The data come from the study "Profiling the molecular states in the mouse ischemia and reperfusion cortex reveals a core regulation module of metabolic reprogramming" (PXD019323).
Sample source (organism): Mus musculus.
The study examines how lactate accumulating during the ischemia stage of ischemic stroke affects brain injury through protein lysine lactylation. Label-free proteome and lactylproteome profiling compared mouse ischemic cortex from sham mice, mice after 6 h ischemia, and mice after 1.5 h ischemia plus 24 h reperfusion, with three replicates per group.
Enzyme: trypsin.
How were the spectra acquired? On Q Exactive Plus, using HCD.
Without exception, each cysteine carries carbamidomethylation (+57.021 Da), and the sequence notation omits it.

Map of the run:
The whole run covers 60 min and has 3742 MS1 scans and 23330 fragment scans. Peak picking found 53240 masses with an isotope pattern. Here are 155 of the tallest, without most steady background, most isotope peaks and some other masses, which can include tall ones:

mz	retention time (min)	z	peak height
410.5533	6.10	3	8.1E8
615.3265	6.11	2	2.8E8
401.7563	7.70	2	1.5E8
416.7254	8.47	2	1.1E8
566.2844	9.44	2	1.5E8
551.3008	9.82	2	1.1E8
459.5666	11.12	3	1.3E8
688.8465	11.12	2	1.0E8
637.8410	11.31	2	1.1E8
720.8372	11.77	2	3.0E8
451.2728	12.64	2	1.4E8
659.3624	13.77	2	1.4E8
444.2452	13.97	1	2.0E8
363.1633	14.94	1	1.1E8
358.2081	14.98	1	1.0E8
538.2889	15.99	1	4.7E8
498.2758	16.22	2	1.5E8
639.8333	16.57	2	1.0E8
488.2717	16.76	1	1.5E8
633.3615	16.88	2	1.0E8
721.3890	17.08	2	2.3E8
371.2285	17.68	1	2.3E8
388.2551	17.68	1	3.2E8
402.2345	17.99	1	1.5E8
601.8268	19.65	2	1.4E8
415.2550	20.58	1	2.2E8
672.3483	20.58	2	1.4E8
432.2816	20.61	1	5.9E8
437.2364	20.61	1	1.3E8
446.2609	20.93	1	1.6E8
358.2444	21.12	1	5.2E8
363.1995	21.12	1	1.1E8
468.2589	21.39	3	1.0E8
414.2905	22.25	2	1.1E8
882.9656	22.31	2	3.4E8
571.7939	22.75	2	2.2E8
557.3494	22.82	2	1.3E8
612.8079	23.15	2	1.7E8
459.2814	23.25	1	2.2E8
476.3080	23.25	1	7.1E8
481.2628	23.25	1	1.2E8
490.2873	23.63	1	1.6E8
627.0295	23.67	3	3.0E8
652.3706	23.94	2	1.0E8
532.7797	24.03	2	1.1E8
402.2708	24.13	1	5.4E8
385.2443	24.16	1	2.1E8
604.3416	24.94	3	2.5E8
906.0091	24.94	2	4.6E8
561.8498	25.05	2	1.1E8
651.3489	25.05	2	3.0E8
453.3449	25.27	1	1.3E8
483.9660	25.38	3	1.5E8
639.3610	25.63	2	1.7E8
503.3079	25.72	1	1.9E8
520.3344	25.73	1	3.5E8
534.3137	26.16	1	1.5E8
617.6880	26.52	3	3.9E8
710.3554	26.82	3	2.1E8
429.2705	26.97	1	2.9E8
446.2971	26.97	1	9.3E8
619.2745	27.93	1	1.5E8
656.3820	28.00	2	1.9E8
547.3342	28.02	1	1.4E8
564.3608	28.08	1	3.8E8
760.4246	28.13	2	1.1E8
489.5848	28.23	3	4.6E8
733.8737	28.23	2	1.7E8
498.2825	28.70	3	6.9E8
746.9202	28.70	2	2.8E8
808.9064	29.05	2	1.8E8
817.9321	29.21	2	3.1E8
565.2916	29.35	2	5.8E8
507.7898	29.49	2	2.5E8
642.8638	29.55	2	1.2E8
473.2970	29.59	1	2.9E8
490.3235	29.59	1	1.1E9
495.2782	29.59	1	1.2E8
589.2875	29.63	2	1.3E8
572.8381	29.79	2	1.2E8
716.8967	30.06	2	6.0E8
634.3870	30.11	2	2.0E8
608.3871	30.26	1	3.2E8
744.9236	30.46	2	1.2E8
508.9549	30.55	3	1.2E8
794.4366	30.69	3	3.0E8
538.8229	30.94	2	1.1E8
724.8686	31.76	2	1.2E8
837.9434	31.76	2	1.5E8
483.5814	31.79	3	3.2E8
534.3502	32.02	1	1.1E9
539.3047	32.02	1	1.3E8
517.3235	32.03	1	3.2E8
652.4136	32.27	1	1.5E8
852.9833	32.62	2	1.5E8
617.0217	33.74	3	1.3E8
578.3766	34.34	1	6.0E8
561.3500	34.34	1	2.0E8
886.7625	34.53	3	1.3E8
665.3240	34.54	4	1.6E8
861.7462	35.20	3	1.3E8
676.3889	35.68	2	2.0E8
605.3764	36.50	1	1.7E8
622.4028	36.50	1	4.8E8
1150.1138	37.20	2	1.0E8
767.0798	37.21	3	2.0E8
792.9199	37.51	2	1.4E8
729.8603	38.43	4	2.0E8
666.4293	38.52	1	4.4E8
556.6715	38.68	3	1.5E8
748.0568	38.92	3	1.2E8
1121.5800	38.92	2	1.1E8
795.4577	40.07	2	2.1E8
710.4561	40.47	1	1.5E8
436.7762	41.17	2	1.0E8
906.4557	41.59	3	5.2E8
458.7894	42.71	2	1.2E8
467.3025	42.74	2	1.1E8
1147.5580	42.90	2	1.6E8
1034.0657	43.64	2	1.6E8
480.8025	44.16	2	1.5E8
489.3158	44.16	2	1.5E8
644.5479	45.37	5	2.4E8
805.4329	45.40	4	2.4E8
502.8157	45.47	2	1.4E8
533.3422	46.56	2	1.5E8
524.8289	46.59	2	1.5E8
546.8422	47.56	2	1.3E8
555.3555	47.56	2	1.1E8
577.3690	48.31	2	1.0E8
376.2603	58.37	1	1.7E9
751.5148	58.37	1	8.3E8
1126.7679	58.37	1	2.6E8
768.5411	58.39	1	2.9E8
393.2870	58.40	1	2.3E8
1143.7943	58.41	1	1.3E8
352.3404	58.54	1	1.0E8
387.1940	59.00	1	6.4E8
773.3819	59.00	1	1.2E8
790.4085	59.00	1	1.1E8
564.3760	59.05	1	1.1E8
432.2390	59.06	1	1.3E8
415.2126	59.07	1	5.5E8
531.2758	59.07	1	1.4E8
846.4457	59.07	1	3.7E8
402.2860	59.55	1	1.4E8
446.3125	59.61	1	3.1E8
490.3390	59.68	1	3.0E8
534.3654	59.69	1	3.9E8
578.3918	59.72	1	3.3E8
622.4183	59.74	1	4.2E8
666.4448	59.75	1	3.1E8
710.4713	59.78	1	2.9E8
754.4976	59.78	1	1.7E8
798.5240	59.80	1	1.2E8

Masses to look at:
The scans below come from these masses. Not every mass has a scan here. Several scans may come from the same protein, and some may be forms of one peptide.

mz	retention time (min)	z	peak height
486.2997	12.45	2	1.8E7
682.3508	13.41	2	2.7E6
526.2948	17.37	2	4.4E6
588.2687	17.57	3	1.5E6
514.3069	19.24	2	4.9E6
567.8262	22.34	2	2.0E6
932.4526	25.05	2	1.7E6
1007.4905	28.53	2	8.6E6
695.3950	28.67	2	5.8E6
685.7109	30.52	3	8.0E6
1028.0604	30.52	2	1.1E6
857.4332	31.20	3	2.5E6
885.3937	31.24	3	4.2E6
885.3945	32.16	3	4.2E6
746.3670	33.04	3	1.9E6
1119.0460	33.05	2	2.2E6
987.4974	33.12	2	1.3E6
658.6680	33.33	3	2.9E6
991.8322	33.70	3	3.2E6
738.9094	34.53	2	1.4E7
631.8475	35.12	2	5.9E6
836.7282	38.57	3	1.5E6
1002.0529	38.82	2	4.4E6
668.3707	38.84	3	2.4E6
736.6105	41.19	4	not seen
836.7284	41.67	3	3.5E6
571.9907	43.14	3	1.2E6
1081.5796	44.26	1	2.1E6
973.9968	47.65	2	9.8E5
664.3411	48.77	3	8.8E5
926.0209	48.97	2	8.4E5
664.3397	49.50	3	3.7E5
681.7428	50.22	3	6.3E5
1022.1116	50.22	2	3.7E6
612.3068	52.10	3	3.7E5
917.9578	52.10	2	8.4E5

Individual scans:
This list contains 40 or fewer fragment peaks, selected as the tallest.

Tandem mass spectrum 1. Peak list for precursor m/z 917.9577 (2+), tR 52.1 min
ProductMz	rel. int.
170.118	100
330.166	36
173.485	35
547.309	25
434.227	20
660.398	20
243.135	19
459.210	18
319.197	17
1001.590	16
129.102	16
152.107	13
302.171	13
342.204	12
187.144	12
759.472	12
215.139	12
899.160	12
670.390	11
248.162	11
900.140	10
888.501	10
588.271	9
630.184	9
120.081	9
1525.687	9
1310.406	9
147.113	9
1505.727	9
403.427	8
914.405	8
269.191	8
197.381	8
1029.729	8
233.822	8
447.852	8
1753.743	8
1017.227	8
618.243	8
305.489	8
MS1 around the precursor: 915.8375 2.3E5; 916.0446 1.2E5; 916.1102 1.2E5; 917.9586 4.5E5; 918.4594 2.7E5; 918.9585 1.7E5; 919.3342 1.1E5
Putative peptide: DK(+86.04)EEDMLEVLLDATK [0.90]
From: Tenascin-R (Tnr, Q8BYI9)
Identified fragments: 147.11 is y1, 248.16 is y2, 319.20 is y3, 434.23 is y4, 547.31 is y5, 660.40 is y6, 759.47 is y7, 888.50 is y8, 1001.59 is y9, 1505.73 is y13, 330.17 is b2, 459.21 is b3, 588.27 is b9^2+, 129.10 is y1-H2O, 302.17 is a2, 342.20 is internal LEV

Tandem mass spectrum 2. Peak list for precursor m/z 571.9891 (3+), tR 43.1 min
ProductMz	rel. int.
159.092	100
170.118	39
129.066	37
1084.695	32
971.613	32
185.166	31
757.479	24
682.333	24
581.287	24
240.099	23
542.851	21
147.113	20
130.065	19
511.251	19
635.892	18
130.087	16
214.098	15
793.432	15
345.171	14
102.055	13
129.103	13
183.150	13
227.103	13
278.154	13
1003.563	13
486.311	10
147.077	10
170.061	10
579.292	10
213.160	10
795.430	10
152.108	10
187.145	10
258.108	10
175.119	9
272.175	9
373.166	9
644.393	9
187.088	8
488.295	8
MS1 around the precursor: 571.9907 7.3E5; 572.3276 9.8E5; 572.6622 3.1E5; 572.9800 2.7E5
Putative peptide: EQWWLK(+86.04)LRPIMK [0.90]
From: ATP-dependent 6-phosphofructokinase, platelet type (Pfkp, Q9WUA3)
Identified fragments: 147.11 is y1, 278.15 is y2, 488.30 is y4, 644.39 is y5, 757.48 is y6, 971.61 is y7, 486.31 is y7^2+, 1084.70 is y8, 542.85 is y8^2+, 635.89 is y9^2+, 258.11 is b2, 129.10 is y1-H2O, 130.09 is y1-NH3, 240.10 is b2-H2O, 102.06 is a1, 345.17 is internal WW-CO, 373.17 is internal WW, 159.09 is immonium W

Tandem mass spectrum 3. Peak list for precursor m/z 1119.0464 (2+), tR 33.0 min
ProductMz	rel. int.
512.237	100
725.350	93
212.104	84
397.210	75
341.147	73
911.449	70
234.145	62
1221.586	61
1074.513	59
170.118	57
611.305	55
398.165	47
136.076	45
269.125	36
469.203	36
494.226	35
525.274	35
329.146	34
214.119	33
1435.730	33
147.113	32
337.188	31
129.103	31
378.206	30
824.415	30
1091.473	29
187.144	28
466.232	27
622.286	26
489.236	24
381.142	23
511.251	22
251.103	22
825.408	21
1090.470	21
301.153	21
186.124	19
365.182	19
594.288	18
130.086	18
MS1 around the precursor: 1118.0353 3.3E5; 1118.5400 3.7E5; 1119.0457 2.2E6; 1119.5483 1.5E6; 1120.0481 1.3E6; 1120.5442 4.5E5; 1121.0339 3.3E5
Putative peptide: LGPNEQYK(+86.04)FYSVNVDYSK [0.90]
From: Cytochrome c oxidase subunit NDUFA4 (Ndufa4, Q62425)
Identified fragments: 147.11 is y1, 234.15 is y2, 397.21 is y3, 512.24 is y4, 611.31 is y5, 725.35 is y6, 824.42 is y7, 911.45 is y8, 1074.51 is y9, 1221.59 is y10, 511.25 is b5, 129.10 is y1-H2O, 130.09 is y1-NH3, 365.18 is b4-NH3, 494.23 is b5-NH3, 622.29 is b6-NH3, 186.12 is internal VN-CO, 212.10 is internal PN, 214.12 is internal VN, 251.10 is internal YS, 269.13 is internal GPN, 301.15 is internal SVN, 329.15 is internal NVD, 341.15 is internal PNE, 378.21 is internal YK(+86.04), 398.17 is internal GPNE, 469.20 is internal PNEQ, 525.27 is internal YK(+86.04)F, 136.08 is immonium Y

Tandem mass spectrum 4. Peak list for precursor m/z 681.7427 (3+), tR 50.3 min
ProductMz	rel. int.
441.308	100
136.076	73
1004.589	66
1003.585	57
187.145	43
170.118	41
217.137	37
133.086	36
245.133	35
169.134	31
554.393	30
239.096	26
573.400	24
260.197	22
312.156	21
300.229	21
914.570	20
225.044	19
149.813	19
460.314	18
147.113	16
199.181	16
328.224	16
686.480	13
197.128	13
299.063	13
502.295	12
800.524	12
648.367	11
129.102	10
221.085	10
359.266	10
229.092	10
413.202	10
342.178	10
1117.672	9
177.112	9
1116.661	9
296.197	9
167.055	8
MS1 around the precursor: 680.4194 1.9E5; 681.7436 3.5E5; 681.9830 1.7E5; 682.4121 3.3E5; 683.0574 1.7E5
Putative peptide: LLK(+86.04)IPVDTYNNILTVLK [0.90]
From: Vacuolar protein sorting-associated protein 35 (Vps35, Q9EQH3)
Identified fragments: 147.11 is y1, 260.20 is y2, 359.27 is y3, 460.31 is y4, 573.40 is y5, 686.48 is y6, 800.52 is y7, 914.57 is y8, 441.31 is b3, 554.39 is b4, 129.10 is y1-H2O, 199.18 is a2, 312.16 is internal PVD, 328.22 is internal ILT, 342.18 is internal NNI, 413.20 is internal PVDT, 136.08 is immonium Y

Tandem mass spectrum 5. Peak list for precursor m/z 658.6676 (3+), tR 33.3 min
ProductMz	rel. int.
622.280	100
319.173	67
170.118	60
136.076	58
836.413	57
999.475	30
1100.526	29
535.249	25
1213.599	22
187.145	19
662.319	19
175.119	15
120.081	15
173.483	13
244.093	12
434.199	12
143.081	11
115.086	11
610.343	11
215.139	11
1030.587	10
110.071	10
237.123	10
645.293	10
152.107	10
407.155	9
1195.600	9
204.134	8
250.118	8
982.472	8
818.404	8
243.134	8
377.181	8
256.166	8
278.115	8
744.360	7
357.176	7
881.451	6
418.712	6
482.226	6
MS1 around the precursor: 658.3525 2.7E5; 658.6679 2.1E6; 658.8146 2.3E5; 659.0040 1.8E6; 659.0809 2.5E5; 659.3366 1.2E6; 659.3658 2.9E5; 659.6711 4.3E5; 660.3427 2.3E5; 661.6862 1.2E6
Putative peptide: AAIENYVLTYK(+86.04)STDGSR [0.90]
From: Tenascin-R (Tnr, Q8BYI9)
Identified fragments: 175.12 is y1, 319.17 is y3, 434.20 is y4, 535.25 is y5, 622.28 is y6, 836.41 is y7, 418.71 is y7^2+, 999.48 is y8, 1100.53 is y9, 1213.60 is y10, 143.08 is b2, 256.17 is b3, 662.32 is b6, 818.40 is y7-H2O, 1195.60 is y10-H2O, 482.23 is b5-NH3, 645.29 is b6-NH3, 744.36 is b7-NH3, 115.09 is a2, 187.15 is internal LT-CO, 215.14 is internal LT, 243.13 is internal IE, 244.09 is internal EN, 250.12 is internal NY-CO, 278.12 is internal NY, 357.18 is internal IEN, 377.18 is internal NYV, 407.16 is internal ENY, 136.08 is immonium Y

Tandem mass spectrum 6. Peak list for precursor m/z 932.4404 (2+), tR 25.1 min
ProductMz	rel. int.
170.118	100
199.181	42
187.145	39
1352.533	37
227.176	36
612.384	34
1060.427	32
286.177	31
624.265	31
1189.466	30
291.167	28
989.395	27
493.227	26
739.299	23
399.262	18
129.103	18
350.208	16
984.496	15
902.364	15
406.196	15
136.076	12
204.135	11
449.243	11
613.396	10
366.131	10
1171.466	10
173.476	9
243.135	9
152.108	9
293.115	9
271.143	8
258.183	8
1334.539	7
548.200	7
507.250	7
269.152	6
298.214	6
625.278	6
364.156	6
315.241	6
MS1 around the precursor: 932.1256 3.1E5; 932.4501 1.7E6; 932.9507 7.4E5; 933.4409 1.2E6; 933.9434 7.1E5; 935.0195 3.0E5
Putative peptide: ILAK(+86.04)YEASYDMSDSGK [0.90]
From: ATP-dependent 6-phosphofructokinase, platelet type (Pfkp, Q9WUA3)
Identified fragments: 204.14 is y2, 291.17 is y3, 406.20 is y4, 493.23 is y5, 624.27 is y6, 739.30 is y7, 902.36 is y8, 989.40 is y9, 1060.43 is y10, 1189.47 is y11, 1352.53 is y12, 227.18 is b2, 298.21 is b3, 129.10 is y1-H2O, 1171.47 is y11-H2O, 1334.54 is y12-H2O, 199.18 is a2, 258.18 is internal AK(+86.04)-CO, 286.18 is internal AK(+86.04), 293.12 is internal YE, 366.13 is internal SYD, 399.26 is internal LAK(+86.04), 449.24 is internal AK(+86.04)Y, 507.25 is internal K(+86.04)YE, 136.08 is immonium Y

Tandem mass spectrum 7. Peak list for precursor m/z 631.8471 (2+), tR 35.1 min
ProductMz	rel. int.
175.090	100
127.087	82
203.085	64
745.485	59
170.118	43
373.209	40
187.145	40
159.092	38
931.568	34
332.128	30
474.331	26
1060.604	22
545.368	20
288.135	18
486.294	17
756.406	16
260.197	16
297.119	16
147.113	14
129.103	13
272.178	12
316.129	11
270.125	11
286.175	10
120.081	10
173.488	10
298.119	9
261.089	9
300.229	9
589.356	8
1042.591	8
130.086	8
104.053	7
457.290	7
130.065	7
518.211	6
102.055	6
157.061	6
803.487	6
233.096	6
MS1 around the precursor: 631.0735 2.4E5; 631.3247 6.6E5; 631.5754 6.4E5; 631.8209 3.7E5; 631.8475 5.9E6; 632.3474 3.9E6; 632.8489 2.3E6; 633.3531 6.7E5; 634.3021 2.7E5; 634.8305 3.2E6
Putative peptide: AMEWISAK(+86.04)LK [0.90]
From: ATP-dependent 6-phosphofructokinase, platelet type (Pfkp, Q9WUA3)
Identified fragments: 147.11 is y1, 260.20 is y2, 474.33 is y3, 545.37 is y4, 745.49 is y6, 931.57 is y7, 1060.60 is y8, 203.09 is b2, 332.13 is b3, 518.21 is b4, 129.10 is y1-H2O, 130.09 is y1-NH3, 1042.59 is y8-H2O, 175.09 is a2, 233.10 is internal ME-CO, 261.09 is internal ME, 286.18 is internal AK(+86.04), 288.14 is internal EW-CO, 298.12 is internal EW-H2O, 316.13 is internal EW, 373.21 is internal SAK(+86.04), 486.29 is internal ISAK(+86.04), 102.06 is immonium E, 104.05 is immonium M, 159.09 is immonium W

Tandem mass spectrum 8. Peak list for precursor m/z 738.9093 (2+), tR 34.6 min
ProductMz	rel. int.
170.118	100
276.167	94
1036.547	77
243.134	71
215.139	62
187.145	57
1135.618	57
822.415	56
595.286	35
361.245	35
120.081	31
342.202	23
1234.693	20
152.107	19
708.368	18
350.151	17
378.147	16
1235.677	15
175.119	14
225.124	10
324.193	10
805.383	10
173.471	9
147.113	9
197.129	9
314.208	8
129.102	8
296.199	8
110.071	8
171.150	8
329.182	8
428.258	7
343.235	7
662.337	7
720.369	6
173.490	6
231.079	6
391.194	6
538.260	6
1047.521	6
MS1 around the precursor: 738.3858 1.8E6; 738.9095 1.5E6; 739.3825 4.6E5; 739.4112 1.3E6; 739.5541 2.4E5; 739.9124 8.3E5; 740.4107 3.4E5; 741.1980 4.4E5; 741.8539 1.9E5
Putative peptide: ELVVK(+86.04)NLGFDTR [0.90]
From: ATP-dependent 6-phosphofructokinase, platelet type (Pfkp, Q9WUA3)
Identified fragments: 175.12 is y1, 276.17 is y2, 391.19 is y3, 538.26 is y4, 595.29 is y5, 708.37 is y6, 822.42 is y7, 1036.55 is y8, 1135.62 is y9, 1234.69 is y10, 243.13 is b2, 342.20 is b3, 805.38 is y7-NH3, 225.12 is b2-H2O, 324.19 is b3-H2O, 215.14 is a2, 314.21 is a3, 329.18 is internal K(+86.04)N, 120.08 is immonium F

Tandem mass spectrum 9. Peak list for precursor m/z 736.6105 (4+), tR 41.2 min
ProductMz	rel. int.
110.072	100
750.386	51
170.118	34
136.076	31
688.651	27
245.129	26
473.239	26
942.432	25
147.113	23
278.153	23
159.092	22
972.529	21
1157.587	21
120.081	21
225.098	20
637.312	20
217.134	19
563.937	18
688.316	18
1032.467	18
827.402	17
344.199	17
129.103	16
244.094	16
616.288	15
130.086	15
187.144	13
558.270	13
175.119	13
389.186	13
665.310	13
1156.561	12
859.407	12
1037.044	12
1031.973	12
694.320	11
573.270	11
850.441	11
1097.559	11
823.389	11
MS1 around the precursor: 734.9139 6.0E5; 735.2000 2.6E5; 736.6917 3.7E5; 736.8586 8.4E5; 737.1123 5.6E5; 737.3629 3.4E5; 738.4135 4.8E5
Putative peptide: HSQGINWYHWK(+86.04)GHEFSIPFVEMK [0.35]; something else [0.65]
From: Tenascin-R (Tnr, Q8BYI9), if the peptide is right
Identified fragments: 147.11 is y1, 278.15 is y2, 750.39 is y6, 1097.56 is y9, 225.10 is b2, 637.31 is b6, 823.39 is b7, 859.41 is b13^2+, 573.27 is b13^3+, 616.29 is b14^3+, 665.31 is b15^3+, 694.32 is b16^3+, 129.10 is y1-H2O, 130.09 is y1-NH3, 389.19 is y3-H2O, 1031.97 is b16-H2O^2+, 1032.47 is b16-NH3^2+, 217.13 is internal PF-CO, 245.13 is internal PF, 344.20 is internal PFV, 473.24 is internal PFVE, 110.07 is immonium H, 120.08 is immonium F, 136.08 is immonium Y, 159.09 is immonium W

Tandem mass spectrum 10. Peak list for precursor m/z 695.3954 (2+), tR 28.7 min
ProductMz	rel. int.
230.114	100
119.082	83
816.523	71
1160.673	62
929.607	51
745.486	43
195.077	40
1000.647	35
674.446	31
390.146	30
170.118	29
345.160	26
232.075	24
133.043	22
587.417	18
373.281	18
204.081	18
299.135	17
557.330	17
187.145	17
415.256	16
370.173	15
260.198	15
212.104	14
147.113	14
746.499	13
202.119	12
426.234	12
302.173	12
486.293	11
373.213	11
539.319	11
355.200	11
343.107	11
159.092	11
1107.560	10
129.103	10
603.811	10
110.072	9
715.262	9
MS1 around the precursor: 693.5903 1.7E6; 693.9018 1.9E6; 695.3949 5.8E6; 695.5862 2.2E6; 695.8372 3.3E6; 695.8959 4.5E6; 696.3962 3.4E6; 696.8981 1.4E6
Putative peptide: TQCALAASK(+86.04)LLK [0.90]
From: Vacuolar protein sorting-associated protein 35 (Vps35, Q9EQH3)
Identified fragments: 147.11 is y1, 260.20 is y2, 373.28 is y3, 587.42 is y4, 674.45 is y5, 745.49 is y6, 816.52 is y7, 929.61 is y8, 1000.65 is y9, 1160.67 is y10, 230.11 is b2, 390.15 is b3, 129.10 is y1-H2O, 212.10 is b2-H2O, 202.12 is a2, 204.08 is internal CA-CO, 232.08 is internal CA, 302.17 is internal SK(+86.04), 345.16 is internal CAL, 355.20 is internal ASK(+86.04)-H2O, 373.21 is internal ASK(+86.04), 415.26 is internal SK(+86.04)L, 486.29 is internal ASK(+86.04)L, 133.04 is immonium C(cam)

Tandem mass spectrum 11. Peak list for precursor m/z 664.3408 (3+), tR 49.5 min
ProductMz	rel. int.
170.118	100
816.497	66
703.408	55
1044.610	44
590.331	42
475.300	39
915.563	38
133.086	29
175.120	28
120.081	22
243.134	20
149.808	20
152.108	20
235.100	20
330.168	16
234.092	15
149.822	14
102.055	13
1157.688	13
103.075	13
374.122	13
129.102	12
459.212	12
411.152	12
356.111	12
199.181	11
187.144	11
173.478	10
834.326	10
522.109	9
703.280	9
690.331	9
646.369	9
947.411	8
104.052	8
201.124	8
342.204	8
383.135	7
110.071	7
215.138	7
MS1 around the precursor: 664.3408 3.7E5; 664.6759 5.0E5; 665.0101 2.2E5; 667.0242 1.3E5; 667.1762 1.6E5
Against scan 1, this peptide measures about 156.10 Da heavier. The peaks in common include that scan's b2 and b3. Shifted by that mass: scan 1's y3 to 475.30 (y4 here), y4 to 590.33 (y5 here), y5 to 703.41 (y6 here), y6 to 816.50 (y7 here), y7 to 915.56 (y8 here).
Putative peptide: DK(+86.04)EEDMLEVLLDATKR [0.85]; something else [0.15]
From: Tenascin-R (Tnr, Q8BYI9)
Identified fragments: 175.12 is y1, 152.11 is y2^2+, 475.30 is y4, 590.33 is y5, 703.41 is y6, 816.50 is y7, 915.56 is y8, 1044.61 is y9, 1157.69 is y10, 330.17 is b2, 459.21 is b3, 703.28 is b5, 834.33 is b6, 947.41 is b7, 215.14 is internal LE-CO, 243.13 is internal LE, 342.20 is internal LEV, 356.11 is internal EED-H2O, 374.12 is internal EED, 102.06 is immonium E, 104.05 is immonium M

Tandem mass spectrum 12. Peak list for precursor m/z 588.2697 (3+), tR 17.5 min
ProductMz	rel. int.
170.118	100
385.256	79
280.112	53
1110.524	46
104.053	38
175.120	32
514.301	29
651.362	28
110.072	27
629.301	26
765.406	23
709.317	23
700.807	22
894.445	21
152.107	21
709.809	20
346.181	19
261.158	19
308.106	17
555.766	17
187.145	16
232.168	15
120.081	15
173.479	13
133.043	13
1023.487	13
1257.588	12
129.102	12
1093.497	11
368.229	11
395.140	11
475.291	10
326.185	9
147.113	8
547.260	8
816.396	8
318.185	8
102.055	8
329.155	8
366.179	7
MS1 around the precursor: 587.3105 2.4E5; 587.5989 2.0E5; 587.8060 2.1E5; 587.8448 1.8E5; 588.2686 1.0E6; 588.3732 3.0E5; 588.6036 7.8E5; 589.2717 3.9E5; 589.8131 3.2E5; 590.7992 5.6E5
Putative peptide: MK(+86.04)CFSEENHEPLR [0.90]
From: Vacuolar protein sorting-associated protein 35 (Vps35, Q9EQH3)
Identified fragments: 175.12 is y1, 385.26 is y3, 514.30 is y4, 651.36 is y5, 326.19 is y5^2+, 765.41 is y6, 894.45 is y7, 1023.49 is y8, 1110.52 is y9, 555.77 is y9^2+, 1257.59 is y10, 629.30 is y10^2+, 709.32 is y11^2+, 346.18 is b2, 368.23 is y3-NH3, 1093.50 is y9-NH3, 700.81 is y11-NH3^2+, 329.16 is b2-NH3, 318.19 is a2, 280.11 is internal CF-CO, 308.11 is internal CF, 395.14 is internal CFS, 102.06 is immonium E, 104.05 is immonium M, 110.07 is immonium H, 120.08 is immonium F, 133.04 is immonium C(cam)

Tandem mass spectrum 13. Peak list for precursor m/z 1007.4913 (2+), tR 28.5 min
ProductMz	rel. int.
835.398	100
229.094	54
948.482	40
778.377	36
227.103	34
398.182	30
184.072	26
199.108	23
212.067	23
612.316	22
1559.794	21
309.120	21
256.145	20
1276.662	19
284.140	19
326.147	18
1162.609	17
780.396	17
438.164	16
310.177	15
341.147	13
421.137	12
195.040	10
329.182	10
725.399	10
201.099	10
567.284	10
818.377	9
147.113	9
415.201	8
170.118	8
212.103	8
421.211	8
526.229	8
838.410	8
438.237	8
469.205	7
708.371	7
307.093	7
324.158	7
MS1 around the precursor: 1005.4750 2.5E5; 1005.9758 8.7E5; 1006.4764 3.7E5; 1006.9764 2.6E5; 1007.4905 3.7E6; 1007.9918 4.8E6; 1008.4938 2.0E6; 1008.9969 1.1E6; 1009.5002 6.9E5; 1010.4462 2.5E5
Putative peptide: NNPEPWNK(+86.04)LGPNEQYK [0.90]
From: Cytochrome c oxidase subunit NDUFA4 (Ndufa4, Q62425)
Identified fragments: 147.11 is y1, 310.18 is y2, 438.24 is y3, 567.28 is y4, 778.38 is y6, 835.40 is y7, 948.48 is y8, 1162.61 is y9, 1276.66 is y10, 1559.79 is y12, 780.40 is y12^2+, 229.09 is b2, 326.15 is b3, 421.21 is y3-NH3, 818.38 is y7-NH3, 212.07 is b2-NH3, 309.12 is b3-NH3, 438.16 is b4-NH3, 201.10 is a2, 199.11 is internal PE-CO, 212.10 is internal NP, 227.10 is internal PE, 256.15 is internal PW-CO, 284.14 is internal PW, 324.16 is internal PEP, 329.18 is internal NK(+86.04), 341.15 is internal NPE, 398.18 is internal PWN, 469.21 is internal PNEQ, 612.32 is internal PWNK(+86.04), 725.40 is internal PWNK(+86.04)L, 838.41 is internal PEPWNK(+86.04)

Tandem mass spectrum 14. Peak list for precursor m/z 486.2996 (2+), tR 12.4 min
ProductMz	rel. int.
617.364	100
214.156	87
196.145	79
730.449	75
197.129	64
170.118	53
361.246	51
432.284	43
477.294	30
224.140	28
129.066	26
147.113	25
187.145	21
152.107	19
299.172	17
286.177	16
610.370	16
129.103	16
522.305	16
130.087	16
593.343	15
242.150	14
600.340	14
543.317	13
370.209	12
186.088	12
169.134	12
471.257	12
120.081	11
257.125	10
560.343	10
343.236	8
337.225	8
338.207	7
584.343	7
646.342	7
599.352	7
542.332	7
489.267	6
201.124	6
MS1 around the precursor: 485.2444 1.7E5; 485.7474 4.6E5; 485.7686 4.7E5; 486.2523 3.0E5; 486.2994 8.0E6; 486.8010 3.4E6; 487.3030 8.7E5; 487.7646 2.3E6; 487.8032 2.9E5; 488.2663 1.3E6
Putative peptide: QILGQAK(+86.04)K [0.90]
From: Cytochrome c oxidase subunit NDUFA4 (Ndufa4, Q62425)
Identified fragments: 147.11 is y1, 361.25 is y2, 432.28 is y3, 560.34 is y4, 617.36 is y5, 730.45 is y6, 242.15 is b2, 129.10 is y1-H2O, 130.09 is y1-NH3, 343.24 is y2-H2O, 542.33 is y4-H2O, 543.32 is y4-NH3, 600.34 is y5-NH3, 224.14 is b2-H2O, 337.23 is b3-H2O, 338.21 is b3-NH3, 522.31 is b5-H2O, 593.34 is b6-H2O, 214.16 is a2, 477.29 is precursor-H2O^2+, 186.09 is internal GQ, 257.13 is internal GQA, 286.18 is internal AK(+86.04), 299.17 is internal LGQ, 370.21 is internal LGQA, 471.26 is internal GQAK(+86.04)

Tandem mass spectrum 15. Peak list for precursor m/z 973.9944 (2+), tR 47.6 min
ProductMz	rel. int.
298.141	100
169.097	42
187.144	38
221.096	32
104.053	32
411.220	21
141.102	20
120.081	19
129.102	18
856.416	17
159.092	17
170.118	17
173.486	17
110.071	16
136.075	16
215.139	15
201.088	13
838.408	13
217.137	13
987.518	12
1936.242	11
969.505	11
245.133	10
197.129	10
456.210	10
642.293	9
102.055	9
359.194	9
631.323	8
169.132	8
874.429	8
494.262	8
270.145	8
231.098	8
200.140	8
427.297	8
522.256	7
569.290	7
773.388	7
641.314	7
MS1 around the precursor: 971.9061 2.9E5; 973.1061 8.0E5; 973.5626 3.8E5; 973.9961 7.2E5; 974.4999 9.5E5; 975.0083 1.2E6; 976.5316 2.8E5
Putative peptide: TIWDGSK(+86.04)LVTEPAEIMA [0.40]; something else [0.60]
From: Adenylyl cyclase-associated protein 2 (Cap2, Q9CYT6), if the peptide is right
Identified fragments: 221.10 is y2, 215.14 is b2, 874.43 is b7, 987.52 is b8, 494.26 is b8^2+, 197.13 is b2-H2O, 642.29 is b6-H2O, 856.42 is b7-H2O, 969.51 is b8-H2O, 187.14 is a2, 298.14 is internal EPA, 359.19 is internal GSK(+86.04), 102.06 is immonium E, 104.05 is immonium M, 159.09 is immonium W

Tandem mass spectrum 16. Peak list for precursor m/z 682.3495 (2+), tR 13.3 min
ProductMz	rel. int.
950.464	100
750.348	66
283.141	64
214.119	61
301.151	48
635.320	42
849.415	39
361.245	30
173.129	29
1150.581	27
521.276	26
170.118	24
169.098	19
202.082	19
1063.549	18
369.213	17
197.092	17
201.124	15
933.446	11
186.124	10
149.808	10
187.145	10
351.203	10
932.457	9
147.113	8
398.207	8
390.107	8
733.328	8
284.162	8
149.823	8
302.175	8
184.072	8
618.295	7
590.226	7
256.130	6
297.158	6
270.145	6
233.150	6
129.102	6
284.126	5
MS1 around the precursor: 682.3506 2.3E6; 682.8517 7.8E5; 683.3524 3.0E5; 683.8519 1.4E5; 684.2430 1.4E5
Putative peptide: VNSITVDNCK(+86.04)K [0.85]; something else [0.15]
From: Adenylyl cyclase-associated protein 2 (Cap2, Q9CYT6)
Identified fragments: 147.11 is y1, 361.25 is y2, 521.28 is y3, 635.32 is y4, 750.35 is y5, 849.42 is y6, 950.46 is y7, 1063.55 is y8, 1150.58 is y9, 214.12 is b2, 301.15 is b3, 129.10 is y1-H2O, 618.30 is y4-NH3, 932.46 is y7-H2O, 933.45 is y7-NH3, 197.09 is b2-NH3, 283.14 is b3-H2O, 284.13 is b3-NH3, 186.12 is a2, 173.13 is internal SI-CO, 184.07 is internal NS-H2O, 201.12 is internal SI, 202.08 is internal NS, 390.11 is internal DNC

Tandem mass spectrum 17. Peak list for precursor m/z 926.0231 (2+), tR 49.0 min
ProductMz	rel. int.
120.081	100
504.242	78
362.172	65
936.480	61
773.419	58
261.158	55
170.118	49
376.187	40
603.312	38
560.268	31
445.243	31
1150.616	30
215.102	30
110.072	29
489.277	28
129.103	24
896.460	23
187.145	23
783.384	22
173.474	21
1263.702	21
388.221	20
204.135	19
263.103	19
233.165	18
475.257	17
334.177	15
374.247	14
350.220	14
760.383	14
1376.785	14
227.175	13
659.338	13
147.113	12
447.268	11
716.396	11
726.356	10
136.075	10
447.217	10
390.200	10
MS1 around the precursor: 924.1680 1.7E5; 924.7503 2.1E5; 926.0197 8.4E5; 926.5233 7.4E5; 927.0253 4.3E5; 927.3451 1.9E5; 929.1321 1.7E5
Putative peptide: VDFILLK(+86.04)YGLVGGEGGK [0.90]
From: Tenascin-R (Tnr, Q8BYI9)
Identified fragments: 147.11 is y1, 204.14 is y2, 261.16 is y3, 390.20 is y4, 447.22 is y5, 504.24 is y6, 603.31 is y7, 716.40 is y8, 773.42 is y9, 936.48 is y10, 1150.62 is y11, 1263.70 is y12, 1376.79 is y13, 215.10 is b2, 362.17 is b3, 475.26 is b4, 129.10 is y1-H2O, 334.18 is a3, 227.18 is internal IL, 263.10 is internal DF, 374.25 is internal FIL, 376.19 is internal DFI, 120.08 is immonium F, 136.08 is immonium Y

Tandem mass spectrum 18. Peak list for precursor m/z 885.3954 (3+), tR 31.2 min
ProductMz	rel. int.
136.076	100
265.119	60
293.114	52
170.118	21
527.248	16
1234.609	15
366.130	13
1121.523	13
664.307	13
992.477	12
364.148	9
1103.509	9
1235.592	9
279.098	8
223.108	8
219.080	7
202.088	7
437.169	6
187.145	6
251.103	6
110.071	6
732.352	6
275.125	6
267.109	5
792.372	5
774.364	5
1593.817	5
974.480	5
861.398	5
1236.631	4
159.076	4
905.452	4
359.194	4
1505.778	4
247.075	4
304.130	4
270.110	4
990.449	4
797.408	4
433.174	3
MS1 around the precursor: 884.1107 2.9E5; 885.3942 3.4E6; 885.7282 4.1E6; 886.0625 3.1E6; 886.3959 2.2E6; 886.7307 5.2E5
Putative peptide: YEASYDMSDSGK(+86.04)LESLQHHEEL [0.40]; something else [0.60]
From: ATP-dependent 6-phosphofructokinase, platelet type (Pfkp, Q9WUA3), if the peptide is right
Identified fragments: 527.25 is y4, 664.31 is y5, 792.37 is y6, 905.45 is y7, 992.48 is y8, 1121.52 is y9, 1234.61 is y10, 1505.78 is y12, 293.11 is b2, 364.15 is b3, 774.36 is y6-H2O, 974.48 is y8-H2O, 1103.51 is y9-H2O, 433.17 is b4-H2O, 265.12 is a2, 159.08 is internal AS, 219.08 is internal MS, 223.11 is internal SY-CO, 247.08 is internal DM, 251.10 is internal SY, 267.11 is internal HE, 275.13 is internal HH, 279.10 is internal YD, 359.19 is internal SGK(+86.04), 366.13 is internal SYD, 437.17 is internal ASYD, 110.07 is immonium H, 136.08 is immonium Y

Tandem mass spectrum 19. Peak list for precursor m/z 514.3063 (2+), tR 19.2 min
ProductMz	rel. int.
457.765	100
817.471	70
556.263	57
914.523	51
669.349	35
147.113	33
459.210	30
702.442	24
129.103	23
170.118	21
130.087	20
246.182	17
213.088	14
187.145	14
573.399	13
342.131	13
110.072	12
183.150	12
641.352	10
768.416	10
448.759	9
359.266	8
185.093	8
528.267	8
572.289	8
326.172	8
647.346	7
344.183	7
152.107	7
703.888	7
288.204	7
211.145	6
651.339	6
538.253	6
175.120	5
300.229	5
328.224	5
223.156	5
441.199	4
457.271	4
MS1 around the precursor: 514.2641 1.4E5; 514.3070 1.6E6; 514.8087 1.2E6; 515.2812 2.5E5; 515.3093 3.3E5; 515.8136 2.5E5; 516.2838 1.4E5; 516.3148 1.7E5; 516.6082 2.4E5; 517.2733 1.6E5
Putative peptide: LPDEK(+86.04)IVK [0.90]
From: ATP-dependent 6-phosphofructokinase, platelet type (Pfkp, Q9WUA3)
Identified fragments: 147.11 is y1, 246.18 is y2, 359.27 is y3, 573.40 is y4, 702.44 is y5, 817.47 is y6, 914.52 is y7, 457.77 is y7^2+, 211.15 is b2, 326.17 is b3, 669.35 is b5, 129.10 is y1-H2O, 130.09 is y1-NH3, 448.76 is y7-H2O^2+, 651.34 is b5-H2O, 183.15 is a2, 641.35 is a5, 185.09 is internal PD-CO, 213.09 is internal PD, 300.23 is internal K(+86.04)I-CO, 328.22 is internal K(+86.04)I, 342.13 is internal PDE, 344.18 is internal EK(+86.04), 441.20 is internal DEK(+86.04)-H2O, 459.21 is internal DEK(+86.04), 556.26 is internal PDEK(+86.04), 768.42 is internal PDEK(+86.04)IV

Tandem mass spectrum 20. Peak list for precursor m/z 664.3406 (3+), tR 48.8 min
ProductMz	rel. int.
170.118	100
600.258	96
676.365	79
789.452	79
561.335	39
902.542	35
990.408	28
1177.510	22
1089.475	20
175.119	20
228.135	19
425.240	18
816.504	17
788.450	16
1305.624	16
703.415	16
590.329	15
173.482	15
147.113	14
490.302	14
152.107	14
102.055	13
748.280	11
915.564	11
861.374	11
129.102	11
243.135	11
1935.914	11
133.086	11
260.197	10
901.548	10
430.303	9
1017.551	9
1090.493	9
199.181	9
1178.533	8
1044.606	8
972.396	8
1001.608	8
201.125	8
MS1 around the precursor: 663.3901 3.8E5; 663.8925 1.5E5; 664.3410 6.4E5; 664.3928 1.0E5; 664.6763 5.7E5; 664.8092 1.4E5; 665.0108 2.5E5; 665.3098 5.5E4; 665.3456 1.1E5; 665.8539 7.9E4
Putative peptide: DKEEDMLEVLLDATK(+86.04)R [0.90]
From: Tenascin-R (Tnr, Q8BYI9)
Identified fragments: 175.12 is y1, 490.30 is y3, 561.34 is y4, 676.37 is y5, 789.45 is y6, 902.54 is y7, 1001.61 is y8, 748.28 is b6, 861.37 is b7, 990.41 is b8, 1089.48 is b9, 972.40 is b8-H2O, 243.14 is internal LE, 102.06 is immonium E

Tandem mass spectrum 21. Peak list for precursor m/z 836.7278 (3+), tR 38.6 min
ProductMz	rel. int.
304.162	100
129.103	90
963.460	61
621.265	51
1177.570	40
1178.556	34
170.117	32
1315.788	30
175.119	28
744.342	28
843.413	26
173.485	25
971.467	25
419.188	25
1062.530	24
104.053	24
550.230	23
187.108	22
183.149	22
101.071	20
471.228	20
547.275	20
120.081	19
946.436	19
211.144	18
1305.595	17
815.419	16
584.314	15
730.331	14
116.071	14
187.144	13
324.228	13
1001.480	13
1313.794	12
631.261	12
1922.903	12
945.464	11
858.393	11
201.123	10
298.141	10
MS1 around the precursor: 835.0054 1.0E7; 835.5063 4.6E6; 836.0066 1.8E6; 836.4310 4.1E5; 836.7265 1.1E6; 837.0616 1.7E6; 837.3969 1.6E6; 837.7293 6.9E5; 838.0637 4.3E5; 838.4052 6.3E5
Putative peptide: LPLMECVQMTQDVQK(+86.04)AMDER [0.90]
From: ATP-dependent 6-phosphofructokinase, platelet type (Pfkp, Q9WUA3)
Identified fragments: 175.12 is y1, 304.16 is y2, 419.19 is y3, 550.23 is y4, 621.27 is y5, 963.46 is y7, 1062.53 is y8, 1177.57 is y9, 1305.60 is y10, 211.14 is b2, 324.23 is b3, 584.31 is b5, 744.34 is b6, 843.41 is b7, 971.47 is b8, 946.44 is y7-NH3, 183.15 is a2, 815.42 is a7, 471.23 is internal PLME, 631.26 is internal PLMEC, 730.33 is internal PLMECV, 101.07 is immonium Q, 104.05 is immonium M

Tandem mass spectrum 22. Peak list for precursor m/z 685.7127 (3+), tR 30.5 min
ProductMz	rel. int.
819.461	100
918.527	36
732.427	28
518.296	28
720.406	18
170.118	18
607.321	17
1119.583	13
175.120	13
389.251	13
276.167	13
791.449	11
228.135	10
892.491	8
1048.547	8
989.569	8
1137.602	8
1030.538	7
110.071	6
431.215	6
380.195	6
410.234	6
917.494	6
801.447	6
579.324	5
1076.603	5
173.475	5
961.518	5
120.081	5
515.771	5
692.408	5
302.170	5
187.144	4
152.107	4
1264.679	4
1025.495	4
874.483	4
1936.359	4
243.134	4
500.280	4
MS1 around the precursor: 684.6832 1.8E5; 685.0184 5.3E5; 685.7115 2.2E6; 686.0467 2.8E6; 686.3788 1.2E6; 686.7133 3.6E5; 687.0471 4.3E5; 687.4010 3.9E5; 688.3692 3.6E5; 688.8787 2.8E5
Putative peptide: LNLEHIATSSAVSK(+86.04)ELTR [0.90]
From: Vacuolar protein sorting-associated protein 35 (Vps35, Q9EQH3)
Identified fragments: 175.12 is y1, 276.17 is y2, 389.25 is y3, 518.30 is y4, 732.43 is y5, 819.46 is y6, 410.23 is y6^2+, 918.53 is y7, 989.57 is y8, 1076.60 is y9, 1264.68 is y11, 228.14 is b2, 607.32 is b5, 720.41 is b6, 791.45 is b7, 892.49 is b8, 1137.60 is b11, 500.28 is y4-H2O, 801.45 is y6-H2O, 874.48 is b8-H2O, 961.52 is b9-H2O, 1048.55 is b10-H2O, 1119.58 is b11-H2O, 579.32 is a5, 692.41 is a6, 243.13 is internal LE, 302.17 is internal SK(+86.04), 380.20 is internal LEH, 431.22 is internal SK(+86.04)E, 110.07 is immonium H

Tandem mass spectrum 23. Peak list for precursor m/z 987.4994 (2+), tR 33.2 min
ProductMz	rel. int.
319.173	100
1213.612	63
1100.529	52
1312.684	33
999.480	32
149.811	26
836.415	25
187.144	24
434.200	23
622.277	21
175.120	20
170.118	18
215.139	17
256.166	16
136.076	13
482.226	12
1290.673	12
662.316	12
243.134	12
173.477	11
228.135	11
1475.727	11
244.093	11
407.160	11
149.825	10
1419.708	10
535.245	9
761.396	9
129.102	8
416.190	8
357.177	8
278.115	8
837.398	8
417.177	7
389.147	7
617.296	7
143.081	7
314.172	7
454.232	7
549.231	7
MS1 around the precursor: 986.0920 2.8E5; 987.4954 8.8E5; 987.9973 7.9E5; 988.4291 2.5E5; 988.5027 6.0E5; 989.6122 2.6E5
Same neutral mass as scan 5, in a different charge state and at about the same time. Recurring here: that scan's y3, y4, y5, y6, y7, y8, y9 and y10.
Putative peptide: AAIENYVLTYK(+86.04)STDGSR [0.90]
From: Tenascin-R (Tnr, Q8BYI9)
Identified fragments: 175.12 is y1, 319.17 is y3, 434.20 is y4, 535.25 is y5, 622.28 is y6, 836.42 is y7, 999.48 is y8, 1100.53 is y9, 1213.61 is y10, 1312.68 is y11, 1475.73 is y12, 143.08 is b2, 256.17 is b3, 662.32 is b6, 761.40 is b7, 416.19 is y4-H2O, 417.18 is y4-NH3, 482.23 is b5-NH3, 187.14 is internal LT-CO, 215.14 is internal LT, 243.13 is internal IE, 244.09 is internal EN, 278.12 is internal NY, 314.17 is internal AIE, 357.18 is internal IEN, 389.15 is internal ENY-H2O, 407.16 is internal ENY, 136.08 is immonium Y

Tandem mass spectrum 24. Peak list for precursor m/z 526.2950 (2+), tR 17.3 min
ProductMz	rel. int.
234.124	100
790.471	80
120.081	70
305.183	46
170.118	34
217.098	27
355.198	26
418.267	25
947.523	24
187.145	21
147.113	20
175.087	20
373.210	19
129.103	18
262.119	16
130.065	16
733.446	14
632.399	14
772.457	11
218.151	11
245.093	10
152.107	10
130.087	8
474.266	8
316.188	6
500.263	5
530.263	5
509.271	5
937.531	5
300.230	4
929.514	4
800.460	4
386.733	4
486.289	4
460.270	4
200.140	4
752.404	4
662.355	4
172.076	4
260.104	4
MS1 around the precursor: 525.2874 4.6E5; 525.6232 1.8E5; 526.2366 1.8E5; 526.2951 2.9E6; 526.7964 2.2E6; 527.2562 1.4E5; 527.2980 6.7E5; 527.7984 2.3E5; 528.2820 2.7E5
Putative peptide: NFGTK(+86.04)ISAK [0.90]
From: ATP-dependent 6-phosphofructokinase, platelet type (Pfkp, Q9WUA3)
Identified fragments: 147.11 is y1, 218.15 is y2, 305.18 is y3, 418.27 is y4, 632.40 is y5, 733.45 is y6, 790.47 is y7, 937.53 is y8, 262.12 is b2, 129.10 is y1-H2O, 130.09 is y1-NH3, 200.14 is y2-H2O, 772.46 is y7-H2O, 386.73 is y7-H2O^2+, 460.27 is y8-H2O^2+, 245.09 is b2-NH3, 234.12 is a2, 316.19 is internal TK(+86.04), 355.20 is internal GTK(+86.04)-H2O, 373.21 is internal GTK(+86.04), 120.08 is immonium F

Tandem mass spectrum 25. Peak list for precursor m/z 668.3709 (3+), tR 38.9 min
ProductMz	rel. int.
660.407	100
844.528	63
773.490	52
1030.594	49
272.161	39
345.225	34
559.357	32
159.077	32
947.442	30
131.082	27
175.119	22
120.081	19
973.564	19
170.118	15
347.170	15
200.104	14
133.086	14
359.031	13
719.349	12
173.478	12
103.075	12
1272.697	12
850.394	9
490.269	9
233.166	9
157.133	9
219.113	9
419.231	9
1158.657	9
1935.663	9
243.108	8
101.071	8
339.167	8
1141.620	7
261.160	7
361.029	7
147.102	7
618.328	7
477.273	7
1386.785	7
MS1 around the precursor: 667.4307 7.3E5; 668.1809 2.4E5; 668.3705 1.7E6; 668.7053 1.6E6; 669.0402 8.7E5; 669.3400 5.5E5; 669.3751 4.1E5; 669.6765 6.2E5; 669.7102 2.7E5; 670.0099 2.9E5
Putative peptide: SALFAQLNQGEAITK(+86.04)GLR [0.90]
From: Adenylyl cyclase-associated protein 2 (Cap2, Q9CYT6)
Identified fragments: 175.12 is y1, 345.23 is y3, 559.36 is y4, 660.41 is y5, 773.49 is y6, 844.53 is y7, 973.56 is y8, 1030.59 is y9, 1158.66 is y10, 1272.70 is y11, 159.08 is b2, 272.16 is b3, 419.23 is b4, 490.27 is b5, 618.33 is b6, 1141.62 is y10-NH3, 131.08 is a2, 200.10 is internal AQ, 219.11 is internal FA, 233.17 is internal LF-CO, 243.11 is internal NQ, 261.16 is internal LF, 347.17 is internal FAQ, 101.07 is immonium Q, 120.08 is immonium F

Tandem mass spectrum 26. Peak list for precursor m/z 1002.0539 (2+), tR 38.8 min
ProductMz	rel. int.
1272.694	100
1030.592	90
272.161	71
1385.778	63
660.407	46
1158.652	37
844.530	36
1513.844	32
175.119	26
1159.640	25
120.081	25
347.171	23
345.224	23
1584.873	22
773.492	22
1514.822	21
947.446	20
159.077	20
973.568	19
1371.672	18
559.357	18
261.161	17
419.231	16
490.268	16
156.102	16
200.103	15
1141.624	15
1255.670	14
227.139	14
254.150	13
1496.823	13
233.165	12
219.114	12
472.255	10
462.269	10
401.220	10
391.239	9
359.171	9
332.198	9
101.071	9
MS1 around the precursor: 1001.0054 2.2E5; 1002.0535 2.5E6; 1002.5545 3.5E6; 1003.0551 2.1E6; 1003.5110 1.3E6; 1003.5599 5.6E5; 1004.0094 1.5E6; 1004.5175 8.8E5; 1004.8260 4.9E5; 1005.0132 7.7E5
The same neutral mass as scan 25, in a different charge state and at about the same time. The peaks in common include scan 25's y4, y5, y6, y7, y8, y9, y10 and y11.
Putative peptide: SALFAQLNQGEAITK(+86.04)GLR [0.90]
From: Adenylyl cyclase-associated protein 2 (Cap2, Q9CYT6)
Identified fragments: 175.12 is y1, 345.22 is y3, 559.36 is y4, 660.41 is y5, 773.49 is y6, 844.53 is y7, 973.57 is y8, 1030.59 is y9, 1158.65 is y10, 1272.69 is y11, 1385.78 is y12, 1513.84 is y13, 1584.87 is y14, 159.08 is b2, 272.16 is b3, 419.23 is b4, 490.27 is b5, 1141.62 is y10-NH3, 1255.67 is y11-NH3, 1496.82 is y13-NH3, 254.15 is b3-H2O, 401.22 is b4-H2O, 472.26 is b5-H2O, 462.27 is a5, 200.10 is internal AQ, 219.11 is internal FA, 233.17 is internal LF-CO, 261.16 is internal LF, 332.20 is internal ALF, 347.17 is internal FAQ, 101.07 is immonium Q, 120.08 is immonium F

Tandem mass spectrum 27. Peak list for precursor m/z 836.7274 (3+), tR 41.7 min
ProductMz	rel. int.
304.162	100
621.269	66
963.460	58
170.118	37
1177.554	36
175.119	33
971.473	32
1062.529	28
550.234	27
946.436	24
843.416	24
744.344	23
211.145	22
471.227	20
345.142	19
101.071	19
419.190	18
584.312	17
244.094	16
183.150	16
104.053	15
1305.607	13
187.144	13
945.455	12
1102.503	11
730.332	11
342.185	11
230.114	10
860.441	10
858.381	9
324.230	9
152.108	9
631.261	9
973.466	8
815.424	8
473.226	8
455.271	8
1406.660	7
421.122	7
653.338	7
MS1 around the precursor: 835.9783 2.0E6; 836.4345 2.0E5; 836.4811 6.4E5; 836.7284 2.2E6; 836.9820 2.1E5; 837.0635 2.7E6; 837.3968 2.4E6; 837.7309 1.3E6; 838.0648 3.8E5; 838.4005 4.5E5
Same precursor as scan 21, but 3 min later. Recurring here: scan 21's y2, y3, y4, y5, y7, y8, y9 and y10.
Putative peptide: LPLMECVQMTQDVQK(+86.04)AMDER [0.90]
From: ATP-dependent 6-phosphofructokinase, platelet type (Pfkp, Q9WUA3)
Identified fragments: 175.12 is y1, 304.16 is y2, 419.19 is y3, 550.23 is y4, 621.27 is y5, 963.46 is y7, 1062.53 is y8, 1177.55 is y9, 1305.61 is y10, 1406.66 is y11, 211.15 is b2, 324.23 is b3, 455.27 is b4, 584.31 is b5, 744.34 is b6, 843.42 is b7, 971.47 is b8, 945.46 is y7-H2O, 946.44 is y7-NH3, 473.23 is y7-H2O^2+, 183.15 is a2, 815.42 is a7, 230.11 is internal TQ, 244.09 is internal QD, 342.19 is internal PLM, 345.14 is internal TQD, 421.12 is internal MEC, 471.23 is internal PLME, 631.26 is internal PLMEC, 730.33 is internal PLMECV, 101.07 is immonium Q, 104.05 is immonium M

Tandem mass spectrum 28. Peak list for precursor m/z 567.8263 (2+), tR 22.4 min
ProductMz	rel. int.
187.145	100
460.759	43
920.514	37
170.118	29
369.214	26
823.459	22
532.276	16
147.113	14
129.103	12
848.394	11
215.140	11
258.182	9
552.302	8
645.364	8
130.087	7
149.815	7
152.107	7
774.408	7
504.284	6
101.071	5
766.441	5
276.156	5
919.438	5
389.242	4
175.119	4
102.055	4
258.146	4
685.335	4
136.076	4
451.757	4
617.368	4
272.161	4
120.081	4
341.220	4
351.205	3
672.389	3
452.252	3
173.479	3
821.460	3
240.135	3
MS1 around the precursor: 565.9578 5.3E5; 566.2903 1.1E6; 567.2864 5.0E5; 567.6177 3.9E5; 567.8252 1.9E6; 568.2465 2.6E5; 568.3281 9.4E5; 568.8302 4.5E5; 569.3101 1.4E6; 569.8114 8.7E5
Putative peptide: TLPGK(+86.04)YLEK [0.90]
From: ATP-dependent 6-phosphofructokinase, platelet type (Pfkp, Q9WUA3)
Identified fragments: 147.11 is y1, 276.16 is y2, 389.24 is y3, 552.30 is y4, 766.44 is y5, 823.46 is y6, 920.51 is y7, 460.76 is y7^2+, 215.14 is b2, 369.21 is b4, 129.10 is y1-H2O, 130.09 is y1-NH3, 258.15 is y2-H2O, 451.76 is y7-H2O^2+, 452.25 is y7-NH3^2+, 351.21 is b4-H2O, 187.15 is a2, 341.22 is a4, 272.16 is internal GK(+86.04), 532.28 is internal PGK(+86.04)Y, 645.36 is internal PGK(+86.04)YL, 774.41 is internal PGK(+86.04)YLE, 102.06 is immonium E, 136.08 is immonium Y

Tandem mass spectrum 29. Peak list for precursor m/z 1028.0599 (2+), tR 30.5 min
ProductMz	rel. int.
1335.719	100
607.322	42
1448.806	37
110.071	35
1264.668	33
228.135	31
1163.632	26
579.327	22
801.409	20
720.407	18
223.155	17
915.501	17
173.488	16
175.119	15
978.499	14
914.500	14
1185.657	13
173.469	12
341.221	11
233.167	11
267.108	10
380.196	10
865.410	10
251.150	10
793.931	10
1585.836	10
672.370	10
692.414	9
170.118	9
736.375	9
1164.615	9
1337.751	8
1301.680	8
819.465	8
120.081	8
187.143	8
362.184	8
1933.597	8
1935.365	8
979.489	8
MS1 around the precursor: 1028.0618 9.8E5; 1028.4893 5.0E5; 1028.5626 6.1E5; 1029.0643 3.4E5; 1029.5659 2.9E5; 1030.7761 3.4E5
The same neutral mass as scan 22, at another charge and at about the same time. Recurring here: scan 22's b2, b5, b6, y1, y6 and y11.
Putative peptide: LNLEHIATSSAVSK(+86.04)ELTR [0.85]; something else [0.15]
From: Vacuolar protein sorting-associated protein 35 (Vps35, Q9EQH3)
Identified fragments: 175.12 is y1, 819.47 is y6, 1163.63 is y10, 1264.67 is y11, 1335.72 is y12, 1448.81 is y13, 914.50 is y16^2+, 228.14 is b2, 341.22 is b3, 607.32 is b5, 720.41 is b6, 579.33 is a5, 692.41 is a6, 223.16 is internal HI-CO, 251.15 is internal HI, 267.11 is internal EH, 362.18 is internal LEH-H2O, 380.20 is internal LEH, 110.07 is immonium H

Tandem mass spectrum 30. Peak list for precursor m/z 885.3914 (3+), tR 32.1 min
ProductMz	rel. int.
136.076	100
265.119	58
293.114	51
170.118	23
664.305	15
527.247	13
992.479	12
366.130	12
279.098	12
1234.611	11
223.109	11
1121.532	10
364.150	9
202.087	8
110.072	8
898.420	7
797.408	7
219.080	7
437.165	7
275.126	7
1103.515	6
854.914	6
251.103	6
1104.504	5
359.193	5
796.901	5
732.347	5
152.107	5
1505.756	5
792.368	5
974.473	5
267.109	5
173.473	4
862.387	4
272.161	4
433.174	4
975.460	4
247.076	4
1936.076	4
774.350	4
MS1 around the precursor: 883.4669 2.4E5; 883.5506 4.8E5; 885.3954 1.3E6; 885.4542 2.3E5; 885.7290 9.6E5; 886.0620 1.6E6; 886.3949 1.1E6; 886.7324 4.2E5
Putative peptide: YEASYDMSDSGK(+86.04)LESLQHHEEL [0.40]; something else [0.60]
From: ATP-dependent 6-phosphofructokinase, platelet type (Pfkp, Q9WUA3), if the peptide is right
Identified fragments: 527.25 is y4, 664.31 is y5, 792.37 is y6, 992.48 is y8, 1121.53 is y9, 1234.61 is y10, 1505.76 is y12, 796.90 is y13^2+, 293.11 is b2, 364.15 is b3, 774.35 is y6-H2O, 974.47 is y8-H2O, 975.46 is y8-NH3, 1103.52 is y9-H2O, 1104.50 is y9-NH3, 433.17 is b4-H2O, 265.12 is a2, 219.08 is internal MS, 223.11 is internal SY-CO, 247.08 is internal DM, 251.10 is internal SY, 267.11 is internal HE, 272.16 is internal GK(+86.04), 275.13 is internal HH, 279.10 is internal YD, 359.19 is internal SGK(+86.04), 366.13 is internal SYD, 437.17 is internal ASYD, 110.07 is immonium H, 136.08 is immonium Y, 797.41 is y13^2+ iso1

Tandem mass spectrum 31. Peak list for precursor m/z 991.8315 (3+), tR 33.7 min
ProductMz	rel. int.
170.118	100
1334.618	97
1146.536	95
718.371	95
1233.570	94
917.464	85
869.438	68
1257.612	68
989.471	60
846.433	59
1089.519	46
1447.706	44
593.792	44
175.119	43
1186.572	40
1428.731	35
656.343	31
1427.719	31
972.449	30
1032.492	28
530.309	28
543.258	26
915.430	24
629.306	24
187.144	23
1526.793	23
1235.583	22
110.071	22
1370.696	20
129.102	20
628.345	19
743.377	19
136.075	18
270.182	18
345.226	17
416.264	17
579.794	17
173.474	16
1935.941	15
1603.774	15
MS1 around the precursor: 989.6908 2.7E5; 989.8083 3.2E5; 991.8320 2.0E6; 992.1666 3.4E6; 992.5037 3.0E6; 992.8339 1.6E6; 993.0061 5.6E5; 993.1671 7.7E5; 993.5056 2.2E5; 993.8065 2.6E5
Putative peptide: YLEHLSGDGK(+86.04)AIGVLTSGGDAQGMNAAVR [0.90]
From: ATP-dependent 6-phosphofructokinase, platelet type (Pfkp, Q9WUA3)
Identified fragments: 175.12 is y1, 345.23 is y3, 416.26 is y4, 530.31 is y5, 718.37 is y7, 846.43 is y8, 917.46 is y9, 1032.49 is y10, 1089.52 is y11, 1146.54 is y12, 1233.57 is y13, 1334.62 is y14, 1447.71 is y15, 1603.77 is y17, 543.26 is b4, 656.34 is b5, 743.38 is b6, 915.43 is b8, 972.45 is b9, 1186.57 is b10, 593.79 is b10^2+, 1257.61 is b11, 629.31 is b11^2+, 1370.70 is b12, 1427.72 is b13, 1526.79 is b14, 628.35 is a5, 270.18 is internal IGV, 110.07 is immonium H, 136.08 is immonium Y, 1428.73 is b13 iso1

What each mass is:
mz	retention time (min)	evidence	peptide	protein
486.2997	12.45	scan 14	QILGQAK(+86.04)K	Ndufa4
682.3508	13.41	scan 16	VNSITVDNCK(+86.04)K	Cap2
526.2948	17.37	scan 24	NFGTK(+86.04)ISAK	Pfkp
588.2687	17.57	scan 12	MK(+86.04)CFSEENHEPLR	Vps35
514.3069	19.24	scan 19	LPDEK(+86.04)IVK	Pfkp
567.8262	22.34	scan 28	TLPGK(+86.04)YLEK	Pfkp
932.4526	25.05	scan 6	ILAK(+86.04)YEASYDMSDSGK	Pfkp
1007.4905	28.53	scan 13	NNPEPWNK(+86.04)LGPNEQYK	Ndufa4
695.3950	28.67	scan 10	TQCALAASK(+86.04)LLK	Vps35
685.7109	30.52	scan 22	LNLEHIATSSAVSK(+86.04)ELTR	Vps35
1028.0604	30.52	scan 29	LNLEHIATSSAVSK(+86.04)ELTR	Vps35
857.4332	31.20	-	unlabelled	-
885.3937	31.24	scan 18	YEASYDMSDSGK(+86.04)LESLQHHEEL (only a guess)	Pfkp, if the peptide is right
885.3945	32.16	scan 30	YEASYDMSDSGK(+86.04)LESLQHHEEL (only a guess)	Pfkp, if the peptide is right
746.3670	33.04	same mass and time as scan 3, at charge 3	LGPNEQYK(+86.04)FYSVNVDYSK	Ndufa4
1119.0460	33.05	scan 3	LGPNEQYK(+86.04)FYSVNVDYSK	Ndufa4
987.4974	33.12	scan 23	AAIENYVLTYK(+86.04)STDGSR	Tnr
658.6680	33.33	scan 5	AAIENYVLTYK(+86.04)STDGSR	Tnr
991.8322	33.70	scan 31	YLEHLSGDGK(+86.04)AIGVLTSGGDAQGMNAAVR	Pfkp
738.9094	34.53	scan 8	ELVVK(+86.04)NLGFDTR	Pfkp
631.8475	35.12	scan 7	AMEWISAK(+86.04)LK	Pfkp
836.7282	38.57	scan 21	LPLMECVQMTQDVQK(+86.04)AMDER	Pfkp
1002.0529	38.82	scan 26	SALFAQLNQGEAITK(+86.04)GLR	Cap2
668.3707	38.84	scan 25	SALFAQLNQGEAITK(+86.04)GLR	Cap2
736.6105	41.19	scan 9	HSQGINWYHWK(+86.04)GHEFSIPFVEMK (only a guess)	Tnr, if the peptide is right
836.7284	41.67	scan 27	LPLMECVQMTQDVQK(+86.04)AMDER	Pfkp
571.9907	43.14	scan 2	EQWWLK(+86.04)LRPIMK	Pfkp
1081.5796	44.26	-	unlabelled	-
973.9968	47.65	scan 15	TIWDGSK(+86.04)LVTEPAEIMA (only a guess)	Cap2, if the peptide is right
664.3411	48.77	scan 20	DKEEDMLEVLLDATK(+86.04)R	Tnr
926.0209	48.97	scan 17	VDFILLK(+86.04)YGLVGGEGGK	Tnr
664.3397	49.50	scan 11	DK(+86.04)EEDMLEVLLDATKR	Tnr
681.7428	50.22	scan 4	LLK(+86.04)IPVDTYNNILTVLK	Vps35
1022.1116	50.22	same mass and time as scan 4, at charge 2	LLK(+86.04)IPVDTYNNILTVLK	Vps35
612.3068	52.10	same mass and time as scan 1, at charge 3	DK(+86.04)EEDMLEVLLDATK	Tnr
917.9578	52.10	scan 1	DK(+86.04)EEDMLEVLLDATK	Tnr

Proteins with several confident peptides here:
- Scans 1, 5, 11, 17, 20 and 23: 4 peptides of Tenascin-R (Tnr, Q8BYI9). These scans cover residues 531-547, 812-827 and 1066-1082 of its 1358 residues. Scan 9 may belong here too.
- Scans 2, 6, 7, 8, 19, 21, 24, 27, 28 and 31: 9 peptides of ATP-dependent 6-phosphofructokinase, platelet type (Pfkp, Q9WUA3). These scans cover residues 15-43, 289-300, 354-373, 400-407, 481-489, 683-701 and 747-774 of its 784 residues. Scans 18 and 30 may belong here too.
- Scans 3, 13 and 14: 3 peptides of Cytochrome c oxidase subunit NDUFA4 (Ndufa4, Q62425). These scans cover residues 4-11 and 49-74 of its 82 residues.
- Scans 4, 10, 12, 22 and 29: 4 peptides of Vacuolar protein sorting-associated protein 35 (Vps35, Q9EQH3). These scans cover residues 383-417 and 638-662 of its 796 residues.
- Scans 16, 25 and 26: 2 peptides of Adenylyl cyclase-associated protein 2 (Cap2, Q9CYT6). These scans cover residues 261-278 and 369-379 of its 476 residues. Scan 15 may belong here too.